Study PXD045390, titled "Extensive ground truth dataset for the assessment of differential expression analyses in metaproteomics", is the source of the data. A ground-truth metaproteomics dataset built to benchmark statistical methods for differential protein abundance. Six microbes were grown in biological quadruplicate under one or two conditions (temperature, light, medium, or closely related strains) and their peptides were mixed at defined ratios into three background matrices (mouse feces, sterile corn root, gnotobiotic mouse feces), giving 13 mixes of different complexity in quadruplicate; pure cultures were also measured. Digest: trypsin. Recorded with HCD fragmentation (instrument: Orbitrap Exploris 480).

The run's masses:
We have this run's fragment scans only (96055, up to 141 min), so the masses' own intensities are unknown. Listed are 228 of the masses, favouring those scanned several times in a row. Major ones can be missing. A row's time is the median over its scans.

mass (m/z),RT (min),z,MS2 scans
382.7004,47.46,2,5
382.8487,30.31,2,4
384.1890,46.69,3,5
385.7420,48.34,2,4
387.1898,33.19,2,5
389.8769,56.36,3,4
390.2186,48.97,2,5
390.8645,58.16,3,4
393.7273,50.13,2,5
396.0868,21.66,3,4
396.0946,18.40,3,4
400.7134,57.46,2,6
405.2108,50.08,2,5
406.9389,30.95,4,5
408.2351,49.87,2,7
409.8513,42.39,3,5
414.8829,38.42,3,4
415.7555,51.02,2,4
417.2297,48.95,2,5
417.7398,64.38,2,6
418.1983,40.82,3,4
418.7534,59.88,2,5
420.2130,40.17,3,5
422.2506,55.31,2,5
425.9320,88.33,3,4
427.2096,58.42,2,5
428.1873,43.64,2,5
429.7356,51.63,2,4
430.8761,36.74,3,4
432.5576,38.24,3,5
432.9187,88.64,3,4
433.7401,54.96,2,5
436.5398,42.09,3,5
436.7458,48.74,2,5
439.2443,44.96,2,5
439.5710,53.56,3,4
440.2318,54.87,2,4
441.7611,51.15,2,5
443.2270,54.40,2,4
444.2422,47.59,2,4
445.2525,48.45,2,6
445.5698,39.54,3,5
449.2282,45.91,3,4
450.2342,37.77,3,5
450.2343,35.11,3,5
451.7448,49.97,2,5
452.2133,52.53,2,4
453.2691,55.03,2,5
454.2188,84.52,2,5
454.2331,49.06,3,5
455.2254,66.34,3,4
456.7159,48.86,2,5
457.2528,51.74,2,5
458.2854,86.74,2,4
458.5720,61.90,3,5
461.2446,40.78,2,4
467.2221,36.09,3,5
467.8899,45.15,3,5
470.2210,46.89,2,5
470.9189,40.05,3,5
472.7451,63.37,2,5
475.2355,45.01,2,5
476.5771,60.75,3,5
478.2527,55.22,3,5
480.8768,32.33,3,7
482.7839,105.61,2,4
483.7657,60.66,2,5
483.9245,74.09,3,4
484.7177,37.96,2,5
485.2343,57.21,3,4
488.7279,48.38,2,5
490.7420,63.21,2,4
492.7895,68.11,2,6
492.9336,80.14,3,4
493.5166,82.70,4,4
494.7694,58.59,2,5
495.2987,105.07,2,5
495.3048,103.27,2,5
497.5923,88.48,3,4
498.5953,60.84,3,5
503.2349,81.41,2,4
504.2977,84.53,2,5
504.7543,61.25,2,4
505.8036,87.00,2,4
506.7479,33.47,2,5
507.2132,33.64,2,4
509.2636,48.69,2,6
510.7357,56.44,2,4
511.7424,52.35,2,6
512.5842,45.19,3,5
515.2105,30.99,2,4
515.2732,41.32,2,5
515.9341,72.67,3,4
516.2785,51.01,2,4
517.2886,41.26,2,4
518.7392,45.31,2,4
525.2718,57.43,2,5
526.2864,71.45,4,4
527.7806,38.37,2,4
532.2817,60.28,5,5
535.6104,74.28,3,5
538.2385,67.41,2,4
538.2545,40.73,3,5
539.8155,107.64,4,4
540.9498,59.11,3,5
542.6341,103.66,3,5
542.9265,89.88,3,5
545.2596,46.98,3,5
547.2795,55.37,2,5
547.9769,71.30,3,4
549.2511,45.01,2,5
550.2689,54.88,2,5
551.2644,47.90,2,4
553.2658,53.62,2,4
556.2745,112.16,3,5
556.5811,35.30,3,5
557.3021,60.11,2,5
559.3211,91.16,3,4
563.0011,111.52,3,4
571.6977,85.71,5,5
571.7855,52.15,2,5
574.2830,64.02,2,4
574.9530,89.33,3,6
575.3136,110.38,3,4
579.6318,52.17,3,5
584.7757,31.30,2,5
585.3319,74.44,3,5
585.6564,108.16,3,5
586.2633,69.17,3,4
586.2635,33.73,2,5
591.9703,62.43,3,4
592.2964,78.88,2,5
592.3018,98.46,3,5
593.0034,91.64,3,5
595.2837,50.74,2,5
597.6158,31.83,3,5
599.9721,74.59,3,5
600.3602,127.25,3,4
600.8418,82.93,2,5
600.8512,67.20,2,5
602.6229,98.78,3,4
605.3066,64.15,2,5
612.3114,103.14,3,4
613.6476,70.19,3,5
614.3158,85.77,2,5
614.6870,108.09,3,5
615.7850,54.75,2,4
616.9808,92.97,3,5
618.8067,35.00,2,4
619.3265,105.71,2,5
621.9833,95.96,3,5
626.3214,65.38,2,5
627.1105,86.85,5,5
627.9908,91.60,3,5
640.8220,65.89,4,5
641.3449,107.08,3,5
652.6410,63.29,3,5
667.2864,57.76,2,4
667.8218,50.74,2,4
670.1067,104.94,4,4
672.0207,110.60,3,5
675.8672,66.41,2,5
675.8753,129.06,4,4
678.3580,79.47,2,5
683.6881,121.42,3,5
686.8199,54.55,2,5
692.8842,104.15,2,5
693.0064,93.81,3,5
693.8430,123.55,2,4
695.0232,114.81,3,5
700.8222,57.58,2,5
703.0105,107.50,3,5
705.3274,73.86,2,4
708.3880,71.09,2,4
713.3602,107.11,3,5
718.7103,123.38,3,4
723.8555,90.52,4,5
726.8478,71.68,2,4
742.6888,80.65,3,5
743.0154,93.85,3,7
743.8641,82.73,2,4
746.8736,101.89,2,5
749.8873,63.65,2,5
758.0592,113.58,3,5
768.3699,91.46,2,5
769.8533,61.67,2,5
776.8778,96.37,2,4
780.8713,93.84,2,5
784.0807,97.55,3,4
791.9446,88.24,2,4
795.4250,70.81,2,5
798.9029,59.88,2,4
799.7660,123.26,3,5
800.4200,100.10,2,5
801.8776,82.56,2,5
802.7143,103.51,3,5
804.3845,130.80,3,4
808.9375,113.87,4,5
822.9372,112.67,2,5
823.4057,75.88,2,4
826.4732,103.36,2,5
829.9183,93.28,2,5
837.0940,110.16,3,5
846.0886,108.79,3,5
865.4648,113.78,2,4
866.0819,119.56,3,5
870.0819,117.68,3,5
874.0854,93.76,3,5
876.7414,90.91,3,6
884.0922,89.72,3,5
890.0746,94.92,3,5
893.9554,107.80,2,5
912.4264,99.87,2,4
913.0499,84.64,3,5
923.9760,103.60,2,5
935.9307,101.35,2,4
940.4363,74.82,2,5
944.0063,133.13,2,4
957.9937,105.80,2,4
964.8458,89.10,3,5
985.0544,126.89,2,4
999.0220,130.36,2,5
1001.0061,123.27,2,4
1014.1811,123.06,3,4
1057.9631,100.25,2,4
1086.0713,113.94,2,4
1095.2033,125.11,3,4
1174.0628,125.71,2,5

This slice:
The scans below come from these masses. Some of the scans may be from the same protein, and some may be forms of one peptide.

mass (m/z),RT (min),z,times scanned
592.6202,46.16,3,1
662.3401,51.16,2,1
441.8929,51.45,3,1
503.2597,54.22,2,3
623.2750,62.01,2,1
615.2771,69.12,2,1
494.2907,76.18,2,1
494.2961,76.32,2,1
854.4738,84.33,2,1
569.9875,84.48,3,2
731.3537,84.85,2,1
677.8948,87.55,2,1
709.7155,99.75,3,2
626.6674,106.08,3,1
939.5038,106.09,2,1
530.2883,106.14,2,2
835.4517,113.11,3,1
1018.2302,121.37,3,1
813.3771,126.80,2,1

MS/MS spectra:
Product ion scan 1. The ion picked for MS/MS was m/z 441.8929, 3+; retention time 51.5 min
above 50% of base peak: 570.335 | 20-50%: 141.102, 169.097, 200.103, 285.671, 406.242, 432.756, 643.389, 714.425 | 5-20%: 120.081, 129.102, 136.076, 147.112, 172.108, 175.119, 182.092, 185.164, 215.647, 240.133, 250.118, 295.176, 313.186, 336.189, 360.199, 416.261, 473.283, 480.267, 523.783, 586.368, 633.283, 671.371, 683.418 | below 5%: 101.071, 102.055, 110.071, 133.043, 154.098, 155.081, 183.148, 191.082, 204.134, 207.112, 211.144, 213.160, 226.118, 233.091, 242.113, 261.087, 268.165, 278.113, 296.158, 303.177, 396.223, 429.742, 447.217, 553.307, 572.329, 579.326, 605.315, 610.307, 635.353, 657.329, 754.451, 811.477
Matched peaks: 175.119 -> y1, 215.647 -> y3^2+, 429.742 -> y7^2+, 480.267 -> y8^2+, 523.783 -> y9^2+, 605.315 -> y10^2+, 278.113 -> b2, 657.329 -> y5-NH3, 261.087 -> b2-NH3, 633.283 -> b6-NH3, 250.118 -> a2, 102.055 -> E immonium, 136.076 -> Y immonium
Putative peptide: NYSTALEDVRR
Confidence: 90%
Other candidates: none
Likely interfering peptide: APAGGLIGAR [z=2] - 169.097 -> b2, 240.133 -> b3, 303.177 -> y3, 416.261 -> y4, 586.368 -> y6, 643.389 -> y7, 714.425 -> y8, 811.477 -> y9

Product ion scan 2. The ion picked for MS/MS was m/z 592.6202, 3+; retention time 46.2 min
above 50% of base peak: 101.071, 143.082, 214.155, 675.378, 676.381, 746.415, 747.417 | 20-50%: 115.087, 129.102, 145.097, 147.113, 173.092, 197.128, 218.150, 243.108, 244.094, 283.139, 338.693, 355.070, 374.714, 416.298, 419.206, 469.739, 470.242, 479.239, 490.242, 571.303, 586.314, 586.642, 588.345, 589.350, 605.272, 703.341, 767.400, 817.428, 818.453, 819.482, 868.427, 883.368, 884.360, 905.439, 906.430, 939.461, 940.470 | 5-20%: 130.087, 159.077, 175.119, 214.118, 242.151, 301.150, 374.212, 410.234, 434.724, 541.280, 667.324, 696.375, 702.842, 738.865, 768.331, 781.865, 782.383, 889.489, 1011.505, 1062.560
Matched peaks: 147.113 -> y1, 218.150 -> y2, 905.439 -> y9, 667.324 -> y14^2+, 702.842 -> y15^2+, 143.082 -> b2, 214.118 -> b3, 301.150 -> b4, 129.102 -> y1-H2O, 130.087 -> y1-NH3, 283.139 -> b4-H2O, 782.383 -> b10-H2O, 115.087 -> a2, 703.341 -> y15^2+ M+1
Putative peptide: AAASAAGGDKAPGFAEADAK
Confidence: 90%
Other candidates: none
Likely interfering peptide: TAQDYDAPM[+15.9949]R [z=2] - 173.092 -> b2, 175.119 -> y1, 419.206 -> y3, 490.242 -> y4, 605.272 -> y5, 768.331 -> y6

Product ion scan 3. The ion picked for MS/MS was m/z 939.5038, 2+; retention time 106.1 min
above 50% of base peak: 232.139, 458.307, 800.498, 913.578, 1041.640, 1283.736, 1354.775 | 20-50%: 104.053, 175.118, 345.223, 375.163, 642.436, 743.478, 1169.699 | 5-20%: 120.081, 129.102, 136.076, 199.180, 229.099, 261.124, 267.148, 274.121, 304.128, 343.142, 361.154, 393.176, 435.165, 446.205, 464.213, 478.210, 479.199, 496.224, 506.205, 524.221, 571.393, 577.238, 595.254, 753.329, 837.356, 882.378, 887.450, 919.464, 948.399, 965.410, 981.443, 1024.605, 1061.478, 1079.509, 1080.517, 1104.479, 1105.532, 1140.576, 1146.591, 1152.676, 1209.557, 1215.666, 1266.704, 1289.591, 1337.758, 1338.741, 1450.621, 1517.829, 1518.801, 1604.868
Matched peaks: 175.118 -> y1, 232.139 -> y2, 345.223 -> y3, 458.307 -> y4, 571.393 -> y5, 642.436 -> y6, 743.478 -> y7, 800.498 -> y8, 913.578 -> y9, 1041.640 -> y10, 1169.699 -> y11, 1283.736 -> y12, 1354.775 -> y13, 1517.829 -> y14, 1604.868 -> y15, 274.121 -> b3, 361.154 -> b4, 524.221 -> b5, 595.254 -> b6, 837.356 -> b8, 965.410 -> b9, 1024.605 -> y10-NH3, 1152.676 -> y11-NH3, 1266.704 -> y12-NH3, 1337.758 -> y13-NH3, 343.142 -> b4-H2O, 506.205 -> b5-H2O, 577.238 -> b6-H2O, 948.399 -> b9-NH3, 1061.478 -> b10-NH3, 1289.591 -> b13-H2O, 496.224 -> a5, 104.053 -> M immonium, 136.076 -> Y immonium
Putative peptide: AAMSYANQQLGTAILLGR
Confidence: 99%
Other candidates: none

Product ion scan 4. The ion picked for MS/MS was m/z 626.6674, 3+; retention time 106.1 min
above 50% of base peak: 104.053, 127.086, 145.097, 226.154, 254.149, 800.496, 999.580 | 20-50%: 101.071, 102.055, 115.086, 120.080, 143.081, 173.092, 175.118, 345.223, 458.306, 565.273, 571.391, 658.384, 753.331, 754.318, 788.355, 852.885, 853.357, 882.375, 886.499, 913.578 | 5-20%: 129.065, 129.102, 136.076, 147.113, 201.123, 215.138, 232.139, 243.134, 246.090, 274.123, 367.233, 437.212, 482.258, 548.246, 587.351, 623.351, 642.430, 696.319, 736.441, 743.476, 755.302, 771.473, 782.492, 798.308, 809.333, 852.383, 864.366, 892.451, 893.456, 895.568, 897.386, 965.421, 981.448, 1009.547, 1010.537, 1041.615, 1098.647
Same neutral mass as scan 3, in a different charge state and at about the same time. Recurring here: scan 3's y2, y3, y4, y5, y6, y7, y8 and y9.
Matched peaks: 175.118 -> y1, 232.139 -> y2, 345.223 -> y3, 458.306 -> y4, 571.391 -> y5, 642.430 -> y6, 743.476 -> y7, 800.496 -> y8, 913.578 -> y9, 143.081 -> b2, 274.123 -> b3, 965.421 -> b9, 782.492 -> y8-H2O, 895.568 -> y9-H2O, 115.086 -> a2, 101.071 -> Q immonium, 104.053 -> M immonium, 136.076 -> Y immonium
Putative peptide: AAMSYANQQLGTAILLGR
Confidence: 99%
Other candidates: none

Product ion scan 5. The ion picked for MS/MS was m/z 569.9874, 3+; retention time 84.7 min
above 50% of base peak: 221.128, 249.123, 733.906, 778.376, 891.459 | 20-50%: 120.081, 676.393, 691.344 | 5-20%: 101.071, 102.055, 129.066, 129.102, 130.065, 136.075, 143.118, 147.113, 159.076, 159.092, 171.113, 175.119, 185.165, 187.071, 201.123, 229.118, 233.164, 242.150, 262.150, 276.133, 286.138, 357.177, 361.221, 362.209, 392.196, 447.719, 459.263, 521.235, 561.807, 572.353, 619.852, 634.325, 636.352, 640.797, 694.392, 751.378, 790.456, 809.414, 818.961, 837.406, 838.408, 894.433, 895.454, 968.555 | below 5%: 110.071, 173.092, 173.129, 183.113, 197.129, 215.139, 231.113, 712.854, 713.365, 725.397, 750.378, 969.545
Matched peaks: 175.119 -> y1, 459.263 -> y4, 572.353 -> y5, 968.555 -> y9, 619.852 -> y11^2+, 676.393 -> y12^2+, 733.906 -> y13^2+, 790.456 -> y14^2+, 818.961 -> y15^2+, 129.066 -> b2, 242.150 -> b3, 357.177 -> b4, 725.397 -> y13-NH3^2+, 101.071 -> a2, 286.138 -> internal GID, 102.055 -> E immonium
Putative peptide: AGIDLNRPGLEIVNAR
Confidence: 99%
Other candidates: none
Likely interfering peptide: TFLSGIENMK [z=2] - 147.113 -> y1, 249.123 -> b2, 362.209 -> b3, 392.196 -> y3, 521.235 -> y4, 634.325 -> y5, 691.344 -> y6, 778.376 -> y7, 891.459 -> y8

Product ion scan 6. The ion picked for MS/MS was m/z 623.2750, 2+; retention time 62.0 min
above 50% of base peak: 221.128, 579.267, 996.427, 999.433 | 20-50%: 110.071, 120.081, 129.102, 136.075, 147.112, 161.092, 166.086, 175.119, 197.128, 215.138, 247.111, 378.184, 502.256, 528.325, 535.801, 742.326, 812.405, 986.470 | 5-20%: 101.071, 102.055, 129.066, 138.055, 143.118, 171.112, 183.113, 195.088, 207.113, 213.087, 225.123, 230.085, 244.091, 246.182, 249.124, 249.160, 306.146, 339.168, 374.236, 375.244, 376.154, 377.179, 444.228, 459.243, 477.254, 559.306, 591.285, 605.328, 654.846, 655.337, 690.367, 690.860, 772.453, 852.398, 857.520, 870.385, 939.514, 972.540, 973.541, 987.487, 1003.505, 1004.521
Matched peaks: 175.119 -> y1, 579.267 -> y4, 742.326 -> y5, 870.385 -> y6, 999.433 -> y7, 247.111 -> b2, 376.154 -> b3, 183.113 -> b2-CH4SO, 101.071 -> Q immonium, 102.055 -> E immonium, 120.081 -> F immonium, 136.075 -> Y immonium
Putative peptide: VM[+15.9949]EQYPFC[+57.0215]R
Confidence: 99%
Other candidates: none

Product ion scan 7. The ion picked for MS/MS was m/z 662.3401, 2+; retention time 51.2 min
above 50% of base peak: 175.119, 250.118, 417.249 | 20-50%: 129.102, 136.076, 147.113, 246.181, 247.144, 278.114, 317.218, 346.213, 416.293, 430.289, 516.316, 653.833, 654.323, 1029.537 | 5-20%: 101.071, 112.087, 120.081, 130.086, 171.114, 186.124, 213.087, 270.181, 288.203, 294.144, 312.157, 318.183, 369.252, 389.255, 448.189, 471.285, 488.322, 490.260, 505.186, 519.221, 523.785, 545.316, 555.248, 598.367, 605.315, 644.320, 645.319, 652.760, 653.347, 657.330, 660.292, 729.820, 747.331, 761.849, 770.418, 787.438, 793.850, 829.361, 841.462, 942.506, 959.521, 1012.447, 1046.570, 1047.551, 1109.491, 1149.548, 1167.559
Same neutral mass as scan 1, at another charge and at about the same time. Recurring here: that scan's b2, y1, y9^2+ and y10^2+.
Matched peaks: 175.119 -> y1, 430.289 -> y3, 545.316 -> y4, 787.438 -> y6, 959.521 -> y8, 1046.570 -> y9, 523.785 -> y9^2+, 605.315 -> y10^2+, 278.114 -> b2, 1149.548 -> b10, 657.330 -> y5-NH3, 770.418 -> y6-NH3, 841.462 -> y7-NH3, 942.506 -> y8-NH3, 1029.537 -> y9-NH3, 448.189 -> b4-H2O, 519.221 -> b5-H2O, 250.118 -> a2, 653.833 -> parent-NH3^2+, 112.087 -> R-NH3 immonium, 136.076 -> Y immonium
Putative peptide: NYSTALEDVRR
Confidence: 99%
Other candidates: none

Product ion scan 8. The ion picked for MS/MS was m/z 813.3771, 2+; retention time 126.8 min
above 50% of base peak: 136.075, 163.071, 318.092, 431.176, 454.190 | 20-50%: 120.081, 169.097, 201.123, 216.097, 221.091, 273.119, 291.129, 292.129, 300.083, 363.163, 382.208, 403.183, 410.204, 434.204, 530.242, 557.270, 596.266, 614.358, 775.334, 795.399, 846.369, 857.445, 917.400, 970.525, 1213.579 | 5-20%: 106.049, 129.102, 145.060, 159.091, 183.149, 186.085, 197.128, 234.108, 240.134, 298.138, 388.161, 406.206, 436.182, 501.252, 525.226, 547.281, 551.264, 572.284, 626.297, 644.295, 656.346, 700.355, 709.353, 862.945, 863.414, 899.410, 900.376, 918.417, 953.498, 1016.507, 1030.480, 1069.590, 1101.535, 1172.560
Matched peaks: 106.049 -> y1, 163.071 -> y2, 234.108 -> y3, 291.129 -> y4, 454.190 -> y5, 525.226 -> y6, 596.266 -> y7, 709.353 -> y8, 318.092 -> b3, 431.176 -> b4, 530.242 -> b5, 644.295 -> b6, 775.334 -> b7, 846.369 -> b8, 917.400 -> b9, 1030.480 -> b10, 1101.535 -> b11, 1172.560 -> b12, 145.060 -> y2-H2O, 216.097 -> y3-H2O, 273.119 -> y4-H2O, 436.182 -> y5-H2O, 300.083 -> b3-H2O, 900.376 -> b9-NH3, 403.183 -> a4, 186.085 -> internal GAG, 221.091 -> internal YG, 292.129 -> internal AYG, 363.163 -> internal AAYG, 388.161 -> internal NMAA, 136.075 -> Y immonium
Putative peptide: DSDIVNMAAIAAYGAGS
Confidence: 99%
Other candidates: none

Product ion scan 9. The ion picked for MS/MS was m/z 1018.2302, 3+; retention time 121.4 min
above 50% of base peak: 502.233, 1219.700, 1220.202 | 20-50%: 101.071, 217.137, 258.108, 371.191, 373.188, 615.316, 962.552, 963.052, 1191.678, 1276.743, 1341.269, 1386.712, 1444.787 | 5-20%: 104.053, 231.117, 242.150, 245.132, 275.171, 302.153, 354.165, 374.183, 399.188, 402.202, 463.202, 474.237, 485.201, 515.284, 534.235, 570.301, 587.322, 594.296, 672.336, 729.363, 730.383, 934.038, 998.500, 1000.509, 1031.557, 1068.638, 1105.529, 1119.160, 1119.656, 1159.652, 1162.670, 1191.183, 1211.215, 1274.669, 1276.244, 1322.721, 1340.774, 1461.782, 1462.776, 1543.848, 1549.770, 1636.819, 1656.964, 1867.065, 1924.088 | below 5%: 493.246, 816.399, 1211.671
Matched peaks: 275.171 -> y3, 493.246 -> y5, 594.296 -> y6, 1031.557 -> y10, 1159.652 -> y11, 1274.669 -> y12, 1444.787 -> y14, 1543.848 -> y15, 1656.964 -> y16, 1867.065 -> y18, 934.038 -> y18^2+, 1924.088 -> y19, 962.552 -> y19^2+, 1068.638 -> y21^2+, 1119.160 -> y22^2+, 1162.670 -> y23^2+, 1191.183 -> y24^2+, 1219.700 -> y25^2+, 1276.244 -> y26^2+, 1340.774 -> y27^2+, 245.132 -> b2, 373.188 -> b3, 502.233 -> b4, 615.316 -> b5, 672.336 -> b6, 729.363 -> b7, 816.399 -> b8, 485.201 -> b4-NH3, 998.500 -> b10-H2O, 217.137 -> a2, 474.237 -> a4, 587.322 -> a5, 242.150 -> internal LQ, 258.108 -> internal QE, 371.191 -> internal LQE, 101.071 -> Q immonium, 104.053 -> M immonium, 963.052 -> y19^2+ M+1, 1119.656 -> y22^2+ M+1, 1191.678 -> y24^2+ M+1, 1220.202 -> y25^2+ M+1, 1276.743 -> y26^2+ M+1, 1341.269 -> y27^2+ M+1
Putative peptide: MLQELGGSTVIGPILVGLDKPVQITSMGAK
Confidence: 99%
Other candidates: none

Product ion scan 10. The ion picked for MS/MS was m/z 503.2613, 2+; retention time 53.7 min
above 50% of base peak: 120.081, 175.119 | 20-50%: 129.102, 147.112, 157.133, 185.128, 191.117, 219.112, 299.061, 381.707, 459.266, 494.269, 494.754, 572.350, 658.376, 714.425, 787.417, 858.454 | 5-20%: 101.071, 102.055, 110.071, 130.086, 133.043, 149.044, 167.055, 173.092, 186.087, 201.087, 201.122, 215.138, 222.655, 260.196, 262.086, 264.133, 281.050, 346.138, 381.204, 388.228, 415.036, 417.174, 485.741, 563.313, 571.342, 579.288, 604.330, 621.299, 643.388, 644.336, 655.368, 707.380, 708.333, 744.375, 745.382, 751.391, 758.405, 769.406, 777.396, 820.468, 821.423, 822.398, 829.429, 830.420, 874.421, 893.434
Matched peaks: 147.112 -> y1, 571.342 -> y5, 658.376 -> y6, 787.417 -> y7, 858.454 -> y8, 219.112 -> b2, 129.102 -> y1-H2O, 130.086 -> y1-NH3, 769.406 -> y7-H2O, 417.174 -> b4-H2O, 191.117 -> a2, 494.754 -> parent-NH3^2+, 102.055 -> E immonium, 120.081 -> F immonium
Putative peptide: FAESPEVVK
Confidence: 80%
Other candidates: something unlisted - 20%

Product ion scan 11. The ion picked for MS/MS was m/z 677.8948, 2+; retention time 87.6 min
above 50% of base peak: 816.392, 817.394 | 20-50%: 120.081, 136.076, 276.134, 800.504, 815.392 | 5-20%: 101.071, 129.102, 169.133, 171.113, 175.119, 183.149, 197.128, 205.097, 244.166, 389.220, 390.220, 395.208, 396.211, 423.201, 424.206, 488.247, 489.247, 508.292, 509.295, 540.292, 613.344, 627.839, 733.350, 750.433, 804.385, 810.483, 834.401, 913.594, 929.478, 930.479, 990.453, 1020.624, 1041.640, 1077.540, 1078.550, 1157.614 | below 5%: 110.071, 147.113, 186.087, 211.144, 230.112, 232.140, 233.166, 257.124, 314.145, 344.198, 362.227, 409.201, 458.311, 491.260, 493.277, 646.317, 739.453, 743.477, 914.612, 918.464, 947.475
Relative to scan 4, the neutral mass is about 523.21 Da lighter. Shared peaks include scan 4's y1, y2, y4, y7 and y8.
Matched peaks: 175.119 -> y1, 232.140 -> y2, 458.311 -> y4, 743.477 -> y7, 800.504 -> y8, 1041.640 -> y10, 186.087 -> b2, 314.145 -> b3, 101.071 -> Q immonium
Putative peptide: ANQQLGTAILLGR
Confidence: 90%
Other candidates: none

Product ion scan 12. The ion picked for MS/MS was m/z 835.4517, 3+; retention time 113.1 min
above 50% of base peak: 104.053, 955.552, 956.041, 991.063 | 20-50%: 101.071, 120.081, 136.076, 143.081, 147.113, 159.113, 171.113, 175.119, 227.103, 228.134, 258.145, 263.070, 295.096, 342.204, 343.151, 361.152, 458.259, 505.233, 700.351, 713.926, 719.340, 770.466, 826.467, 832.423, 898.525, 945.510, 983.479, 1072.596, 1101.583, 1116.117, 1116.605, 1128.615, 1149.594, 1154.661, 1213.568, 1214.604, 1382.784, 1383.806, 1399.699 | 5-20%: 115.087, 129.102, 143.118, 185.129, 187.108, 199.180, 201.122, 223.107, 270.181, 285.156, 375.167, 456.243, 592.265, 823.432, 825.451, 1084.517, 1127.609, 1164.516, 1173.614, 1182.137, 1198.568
Matched peaks: 175.119 -> y1, 713.926 -> y13^2+, 770.466 -> y14^2+, 898.525 -> y16^2+, 955.552 -> y17^2+, 991.063 -> y18^2+, 1072.596 -> y19^2+, 1116.117 -> y20^2+, 143.081 -> b2, 361.152 -> b4, 115.087 -> a2, 342.204 -> internal DLI, 101.071 -> Q immonium, 104.053 -> M immonium, 136.076 -> Y immonium
Putative peptide: AAMSYANQQLGTAILLGREDLIR
Confidence: 90%
Other candidates: none

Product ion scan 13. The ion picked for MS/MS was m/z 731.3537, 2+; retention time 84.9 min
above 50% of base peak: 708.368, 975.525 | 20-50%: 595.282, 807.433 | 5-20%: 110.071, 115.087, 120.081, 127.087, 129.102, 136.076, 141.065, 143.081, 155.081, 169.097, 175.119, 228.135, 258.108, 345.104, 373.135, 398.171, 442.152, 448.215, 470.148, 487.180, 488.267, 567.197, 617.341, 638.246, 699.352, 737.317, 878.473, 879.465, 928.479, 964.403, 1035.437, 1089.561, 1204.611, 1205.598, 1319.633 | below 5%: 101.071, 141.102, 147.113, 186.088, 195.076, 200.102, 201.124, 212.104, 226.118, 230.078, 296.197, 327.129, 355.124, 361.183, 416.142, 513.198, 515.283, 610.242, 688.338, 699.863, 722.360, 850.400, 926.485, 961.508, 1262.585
Matched peaks: 175.119 -> y1, 361.183 -> y3, 448.215 -> y4, 595.282 -> y5, 708.368 -> y6, 807.433 -> y7, 878.473 -> y8, 975.525 -> y9, 488.267 -> y9^2+, 1089.561 -> y10, 1319.633 -> y12, 143.081 -> b2, 258.108 -> b3, 373.135 -> b4, 487.180 -> b5, 355.124 -> b4-H2O, 470.148 -> b5-NH3, 638.246 -> b7-NH3, 737.317 -> b8-NH3, 850.400 -> b9-NH3, 115.087 -> a2, 141.102 -> internal PA-CO, 169.097 -> internal PA, 212.104 -> internal NP, 230.078 -> internal DN, 327.129 -> internal DNP, 345.104 -> internal DDN, 416.142 -> internal ADDN, 120.081 -> F immonium
Putative peptide: AADDNPAVLFSGER
Confidence: 99%
Other candidates: none

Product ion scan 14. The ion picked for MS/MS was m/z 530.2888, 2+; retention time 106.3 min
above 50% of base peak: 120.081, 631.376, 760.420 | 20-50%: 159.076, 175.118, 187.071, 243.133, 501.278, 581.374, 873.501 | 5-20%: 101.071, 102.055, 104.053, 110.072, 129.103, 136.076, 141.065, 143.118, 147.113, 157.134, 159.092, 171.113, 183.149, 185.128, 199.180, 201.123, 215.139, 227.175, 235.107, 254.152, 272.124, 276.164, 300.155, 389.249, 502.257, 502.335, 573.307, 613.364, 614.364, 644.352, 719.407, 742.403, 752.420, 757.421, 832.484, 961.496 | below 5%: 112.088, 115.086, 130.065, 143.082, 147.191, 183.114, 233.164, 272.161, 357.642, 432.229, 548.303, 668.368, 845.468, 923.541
Matched peaks: 175.118 -> y1, 276.164 -> y2, 389.249 -> y3, 502.335 -> y4, 631.376 -> y5, 760.420 -> y6, 873.501 -> y7, 187.071 -> b2, 300.155 -> b3, 613.364 -> y5-H2O, 742.403 -> y6-H2O, 159.076 -> a2, 272.161 -> a3, 157.134 -> internal AL-CO, 185.128 -> internal AL, 199.180 -> internal LL-CO, 215.139 -> internal LT, 227.175 -> internal LL, 243.133 -> internal LE, 102.055 -> E immonium, 112.088 -> R-NH3 immonium
Putative peptide: DALEELLTR
Confidence: 99%
Other candidates: none

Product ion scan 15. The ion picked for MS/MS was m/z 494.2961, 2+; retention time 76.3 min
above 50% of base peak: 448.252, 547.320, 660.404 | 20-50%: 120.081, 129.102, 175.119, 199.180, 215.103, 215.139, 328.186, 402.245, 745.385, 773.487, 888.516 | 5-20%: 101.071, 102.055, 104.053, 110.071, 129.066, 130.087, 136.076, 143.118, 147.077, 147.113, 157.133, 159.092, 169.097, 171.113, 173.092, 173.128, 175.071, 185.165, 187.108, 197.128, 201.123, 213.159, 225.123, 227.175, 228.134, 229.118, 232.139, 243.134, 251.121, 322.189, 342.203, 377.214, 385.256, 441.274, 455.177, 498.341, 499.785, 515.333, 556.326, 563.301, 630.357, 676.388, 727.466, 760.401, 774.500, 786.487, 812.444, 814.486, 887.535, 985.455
Matched peaks: 175.119 -> y1, 377.214 -> y3, 448.252 -> y4, 547.320 -> y5, 660.404 -> y6, 773.487 -> y7, 888.516 -> y8, 215.103 -> b2, 328.186 -> b3, 441.274 -> b4, 322.189 -> y6-NH3^2+, 187.108 -> a2, 342.203 -> internal DLL
Putative peptide: VDLLVATTR
Confidence: 99%
Other candidates: none
Likely interfering peptide: ELDDLGIGR [z=2] - 232.139 -> y2, 243.134 -> b2, 402.245 -> y4, 515.333 -> y5, 630.357 -> y6, 745.385 -> y7

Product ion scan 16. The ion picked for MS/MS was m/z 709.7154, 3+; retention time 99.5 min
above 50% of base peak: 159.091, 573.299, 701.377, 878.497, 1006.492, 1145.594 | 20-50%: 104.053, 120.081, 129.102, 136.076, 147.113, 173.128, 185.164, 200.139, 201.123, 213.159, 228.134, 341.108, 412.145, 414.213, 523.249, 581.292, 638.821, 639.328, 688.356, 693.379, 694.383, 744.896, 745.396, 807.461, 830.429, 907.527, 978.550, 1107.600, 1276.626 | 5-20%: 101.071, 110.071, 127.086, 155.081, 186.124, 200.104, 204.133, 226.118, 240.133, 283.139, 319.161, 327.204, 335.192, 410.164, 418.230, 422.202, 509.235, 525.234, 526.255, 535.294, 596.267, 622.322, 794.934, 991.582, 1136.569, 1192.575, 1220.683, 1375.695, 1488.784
Matched peaks: 147.113 -> y1, 335.192 -> y3, 693.379 -> y7, 830.429 -> y8, 1145.594 -> y11, 573.299 -> y11^2+, 1276.626 -> y12, 638.821 -> y12^2+, 1375.695 -> y13, 688.356 -> y13^2+, 1488.784 -> y14, 744.896 -> y14^2+, 201.123 -> b2, 129.102 -> y1-H2O, 240.133 -> b3-H2O, 523.249 -> b6-NH3, 622.322 -> b7-NH3, 173.128 -> a2, 226.118 -> internal GPA, 283.139 -> internal PAN, 327.204 -> internal NVL, 104.053 -> M immonium, 110.071 -> H immonium, 120.081 -> F immonium, 639.328 -> y12^2+ M+1, 745.396 -> y14^2+ M+1
Putative peptide: LSGPANVLVMPAFHSASISTK
Confidence: 90%
Other candidates: none
Likely interfering peptide: QGGDAIALLYVDGK [z=2] - 204.133 -> y2, 319.161 -> y3, 418.230 -> y4, 581.292 -> y5, 807.461 -> y7, 878.497 -> y8, 991.582 -> y9

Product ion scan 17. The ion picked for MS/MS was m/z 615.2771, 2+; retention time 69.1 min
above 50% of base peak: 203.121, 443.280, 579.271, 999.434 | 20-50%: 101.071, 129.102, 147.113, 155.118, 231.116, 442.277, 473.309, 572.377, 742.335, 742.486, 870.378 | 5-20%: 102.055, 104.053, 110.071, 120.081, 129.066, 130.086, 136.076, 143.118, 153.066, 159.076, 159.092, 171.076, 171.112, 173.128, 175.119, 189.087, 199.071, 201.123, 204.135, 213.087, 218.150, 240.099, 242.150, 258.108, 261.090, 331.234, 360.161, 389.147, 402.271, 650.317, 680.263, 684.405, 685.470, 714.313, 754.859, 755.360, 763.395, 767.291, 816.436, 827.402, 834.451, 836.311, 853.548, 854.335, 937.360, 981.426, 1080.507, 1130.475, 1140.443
Against scan 6, the neutral mass is about 16.00 Da lighter. The peaks in common include scan 6's y1, y4, y5 and y7. Moved by the same mass: scan 6's b2 to 231.116, b3 to 360.161.
Matched peaks: 175.119 -> y1, 579.271 -> y4, 742.335 -> y5, 999.434 -> y7, 1130.475 -> y8, 231.116 -> b2, 360.161 -> b3, 981.426 -> y7-H2O, 203.121 -> a2, 389.147 -> internal MEQ, 101.071 -> Q immonium, 102.055 -> E immonium, 104.053 -> M immonium, 120.081 -> F immonium, 136.076 -> Y immonium
Putative peptide: VMEQYPFC[+57.0215]R
Confidence: 99%
Other candidates: none
Likely interfering peptide: ESAASHDSSTQGLVAALAK [z=3] - 147.113 -> y1, 218.150 -> y2, 331.234 -> y3, 402.271 -> y4, 473.309 -> y5, 572.377 -> y6, 742.486 -> y8

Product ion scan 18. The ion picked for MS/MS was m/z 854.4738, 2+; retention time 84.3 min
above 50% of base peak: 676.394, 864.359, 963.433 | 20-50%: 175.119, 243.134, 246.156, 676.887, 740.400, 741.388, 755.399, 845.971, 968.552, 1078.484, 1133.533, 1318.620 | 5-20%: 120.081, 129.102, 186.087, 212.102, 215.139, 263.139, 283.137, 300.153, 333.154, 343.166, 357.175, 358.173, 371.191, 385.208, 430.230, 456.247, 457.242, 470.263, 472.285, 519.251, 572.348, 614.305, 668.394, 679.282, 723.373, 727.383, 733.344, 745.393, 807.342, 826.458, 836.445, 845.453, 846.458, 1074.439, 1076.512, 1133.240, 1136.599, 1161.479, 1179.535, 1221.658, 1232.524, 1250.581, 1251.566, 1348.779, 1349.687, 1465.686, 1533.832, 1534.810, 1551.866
The same neutral mass as scan 5, in a different charge state and at about the same time. Recurring here: that scan's b4, y1, y5, y9 and y12^2+.
Matched peaks: 175.119 -> y1, 246.156 -> y2, 572.348 -> y5, 968.552 -> y9, 676.394 -> y12^2+, 357.175 -> b4, 470.263 -> b5, 740.400 -> b7, 1136.599 -> b11, 1348.779 -> b13, 1533.832 -> b15, 343.166 -> y3-NH3, 1221.658 -> y11-NH3, 723.373 -> b7-NH3, 845.971 -> parent-NH3^2+, 300.153 -> internal GLE, 456.247 -> internal IDLN
Putative peptide: AGIDLNRPGLEIVNAR
Confidence: 90%
Other candidates: none
Likely interfering peptide: LEFGQGLVGQC[+57.0215]ASDAR [z=2] - 243.134 -> b2, 519.251 -> y5, 679.282 -> y6, 807.342 -> y7, 864.359 -> y8, 963.433 -> y9, 1076.512 -> y10, 1133.533 -> y11, 1318.620 -> y13, 1465.686 -> y14

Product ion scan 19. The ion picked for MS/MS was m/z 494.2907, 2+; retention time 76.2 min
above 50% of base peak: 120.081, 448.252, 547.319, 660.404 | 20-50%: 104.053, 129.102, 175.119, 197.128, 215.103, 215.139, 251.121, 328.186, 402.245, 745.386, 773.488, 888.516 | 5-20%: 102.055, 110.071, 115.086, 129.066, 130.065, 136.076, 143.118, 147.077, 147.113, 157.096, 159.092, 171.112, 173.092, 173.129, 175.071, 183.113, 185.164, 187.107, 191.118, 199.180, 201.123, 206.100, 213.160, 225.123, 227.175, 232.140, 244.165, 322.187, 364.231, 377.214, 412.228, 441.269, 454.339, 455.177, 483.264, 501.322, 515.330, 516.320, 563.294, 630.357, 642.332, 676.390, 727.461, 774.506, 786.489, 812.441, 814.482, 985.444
Same precursor as scan 15 and at about the same time. Shared peaks include that scan's b4, y1, y3, y4, y5, y6, y7 and y8.
Matched peaks: 175.119 -> y1, 377.214 -> y3, 448.252 -> y4, 547.319 -> y5, 660.404 -> y6, 773.488 -> y7, 888.516 -> y8, 215.103 -> b2, 328.186 -> b3, 441.269 -> b4, 187.107 -> a2
Putative peptide: VDLLVATTR
Confidence: 90%
Other candidates: none
Likely interfering peptide: ELDDLGIGR [z=2] - 232.140 -> y2, 402.245 -> y4, 515.330 -> y5, 630.357 -> y6, 745.386 -> y7

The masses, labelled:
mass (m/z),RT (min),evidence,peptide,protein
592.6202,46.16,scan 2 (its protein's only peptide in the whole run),AAASAAGGDKAPGFAEADAK,non-specific serine/threonine protein kinase (Q1M5E9) (rests on one peptide)
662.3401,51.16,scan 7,NYSTALEDVRR,tme
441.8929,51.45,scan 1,NYSTALEDVRR,tme
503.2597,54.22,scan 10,FAESPEVVK (uncertain),"Alpha/beta fold hydrolase (Q1MM33), if the peptide is right"
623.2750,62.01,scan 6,VM[+15.9949]EQYPFC[+57.0215]R,tme
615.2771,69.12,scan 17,VMEQYPFC[+57.0215]R,tme
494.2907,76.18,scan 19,VDLLVATTR,Alpha/beta fold hydrolase (Q1MM33)
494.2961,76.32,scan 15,VDLLVATTR,Alpha/beta fold hydrolase (Q1MM33)
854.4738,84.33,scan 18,AGIDLNRPGLEIVNAR,tme
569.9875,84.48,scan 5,AGIDLNRPGLEIVNAR,tme
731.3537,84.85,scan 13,AADDNPAVLFSGER,Alpha/beta fold hydrolase (Q1MM33)
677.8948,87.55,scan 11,ANQQLGTAILLGR,tme
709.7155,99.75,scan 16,LSGPANVLVMPAFHSASISTK,tme
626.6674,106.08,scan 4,AAMSYANQQLGTAILLGR,tme
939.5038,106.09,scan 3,AAMSYANQQLGTAILLGR,tme
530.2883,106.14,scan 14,DALEELLTR,Alpha/beta fold hydrolase (Q1MM33)
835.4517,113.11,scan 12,AAMSYANQQLGTAILLGREDLIR,tme
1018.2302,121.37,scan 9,MLQELGGSTVIGPILVGLDKPVQITSMGAK,tme
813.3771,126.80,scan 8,DSDIVNMAAIAAYGAGS,tme

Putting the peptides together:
- Scans 1, 3, 4, 5, 6, 7, 8, 9, 11, 12, 16, 17 and 18: 9 peptides of NADP-dependent malate dehydrogenase (Decarboxylating) (tme, Q1MMA4, Rhizobium johnstonii). These scans cover residues 467-489, 495-510, 567-577 and 685-761 of its 761 residues.
- Scans 13, 14, 15 and 19: 3 peptides of Alpha/beta fold hydrolase (RL0476, Q1MM33, Rhizobium johnstonii). These scans cover residues 39-61 and 184-192 of its 418 residues. Scan 10 may belong here too.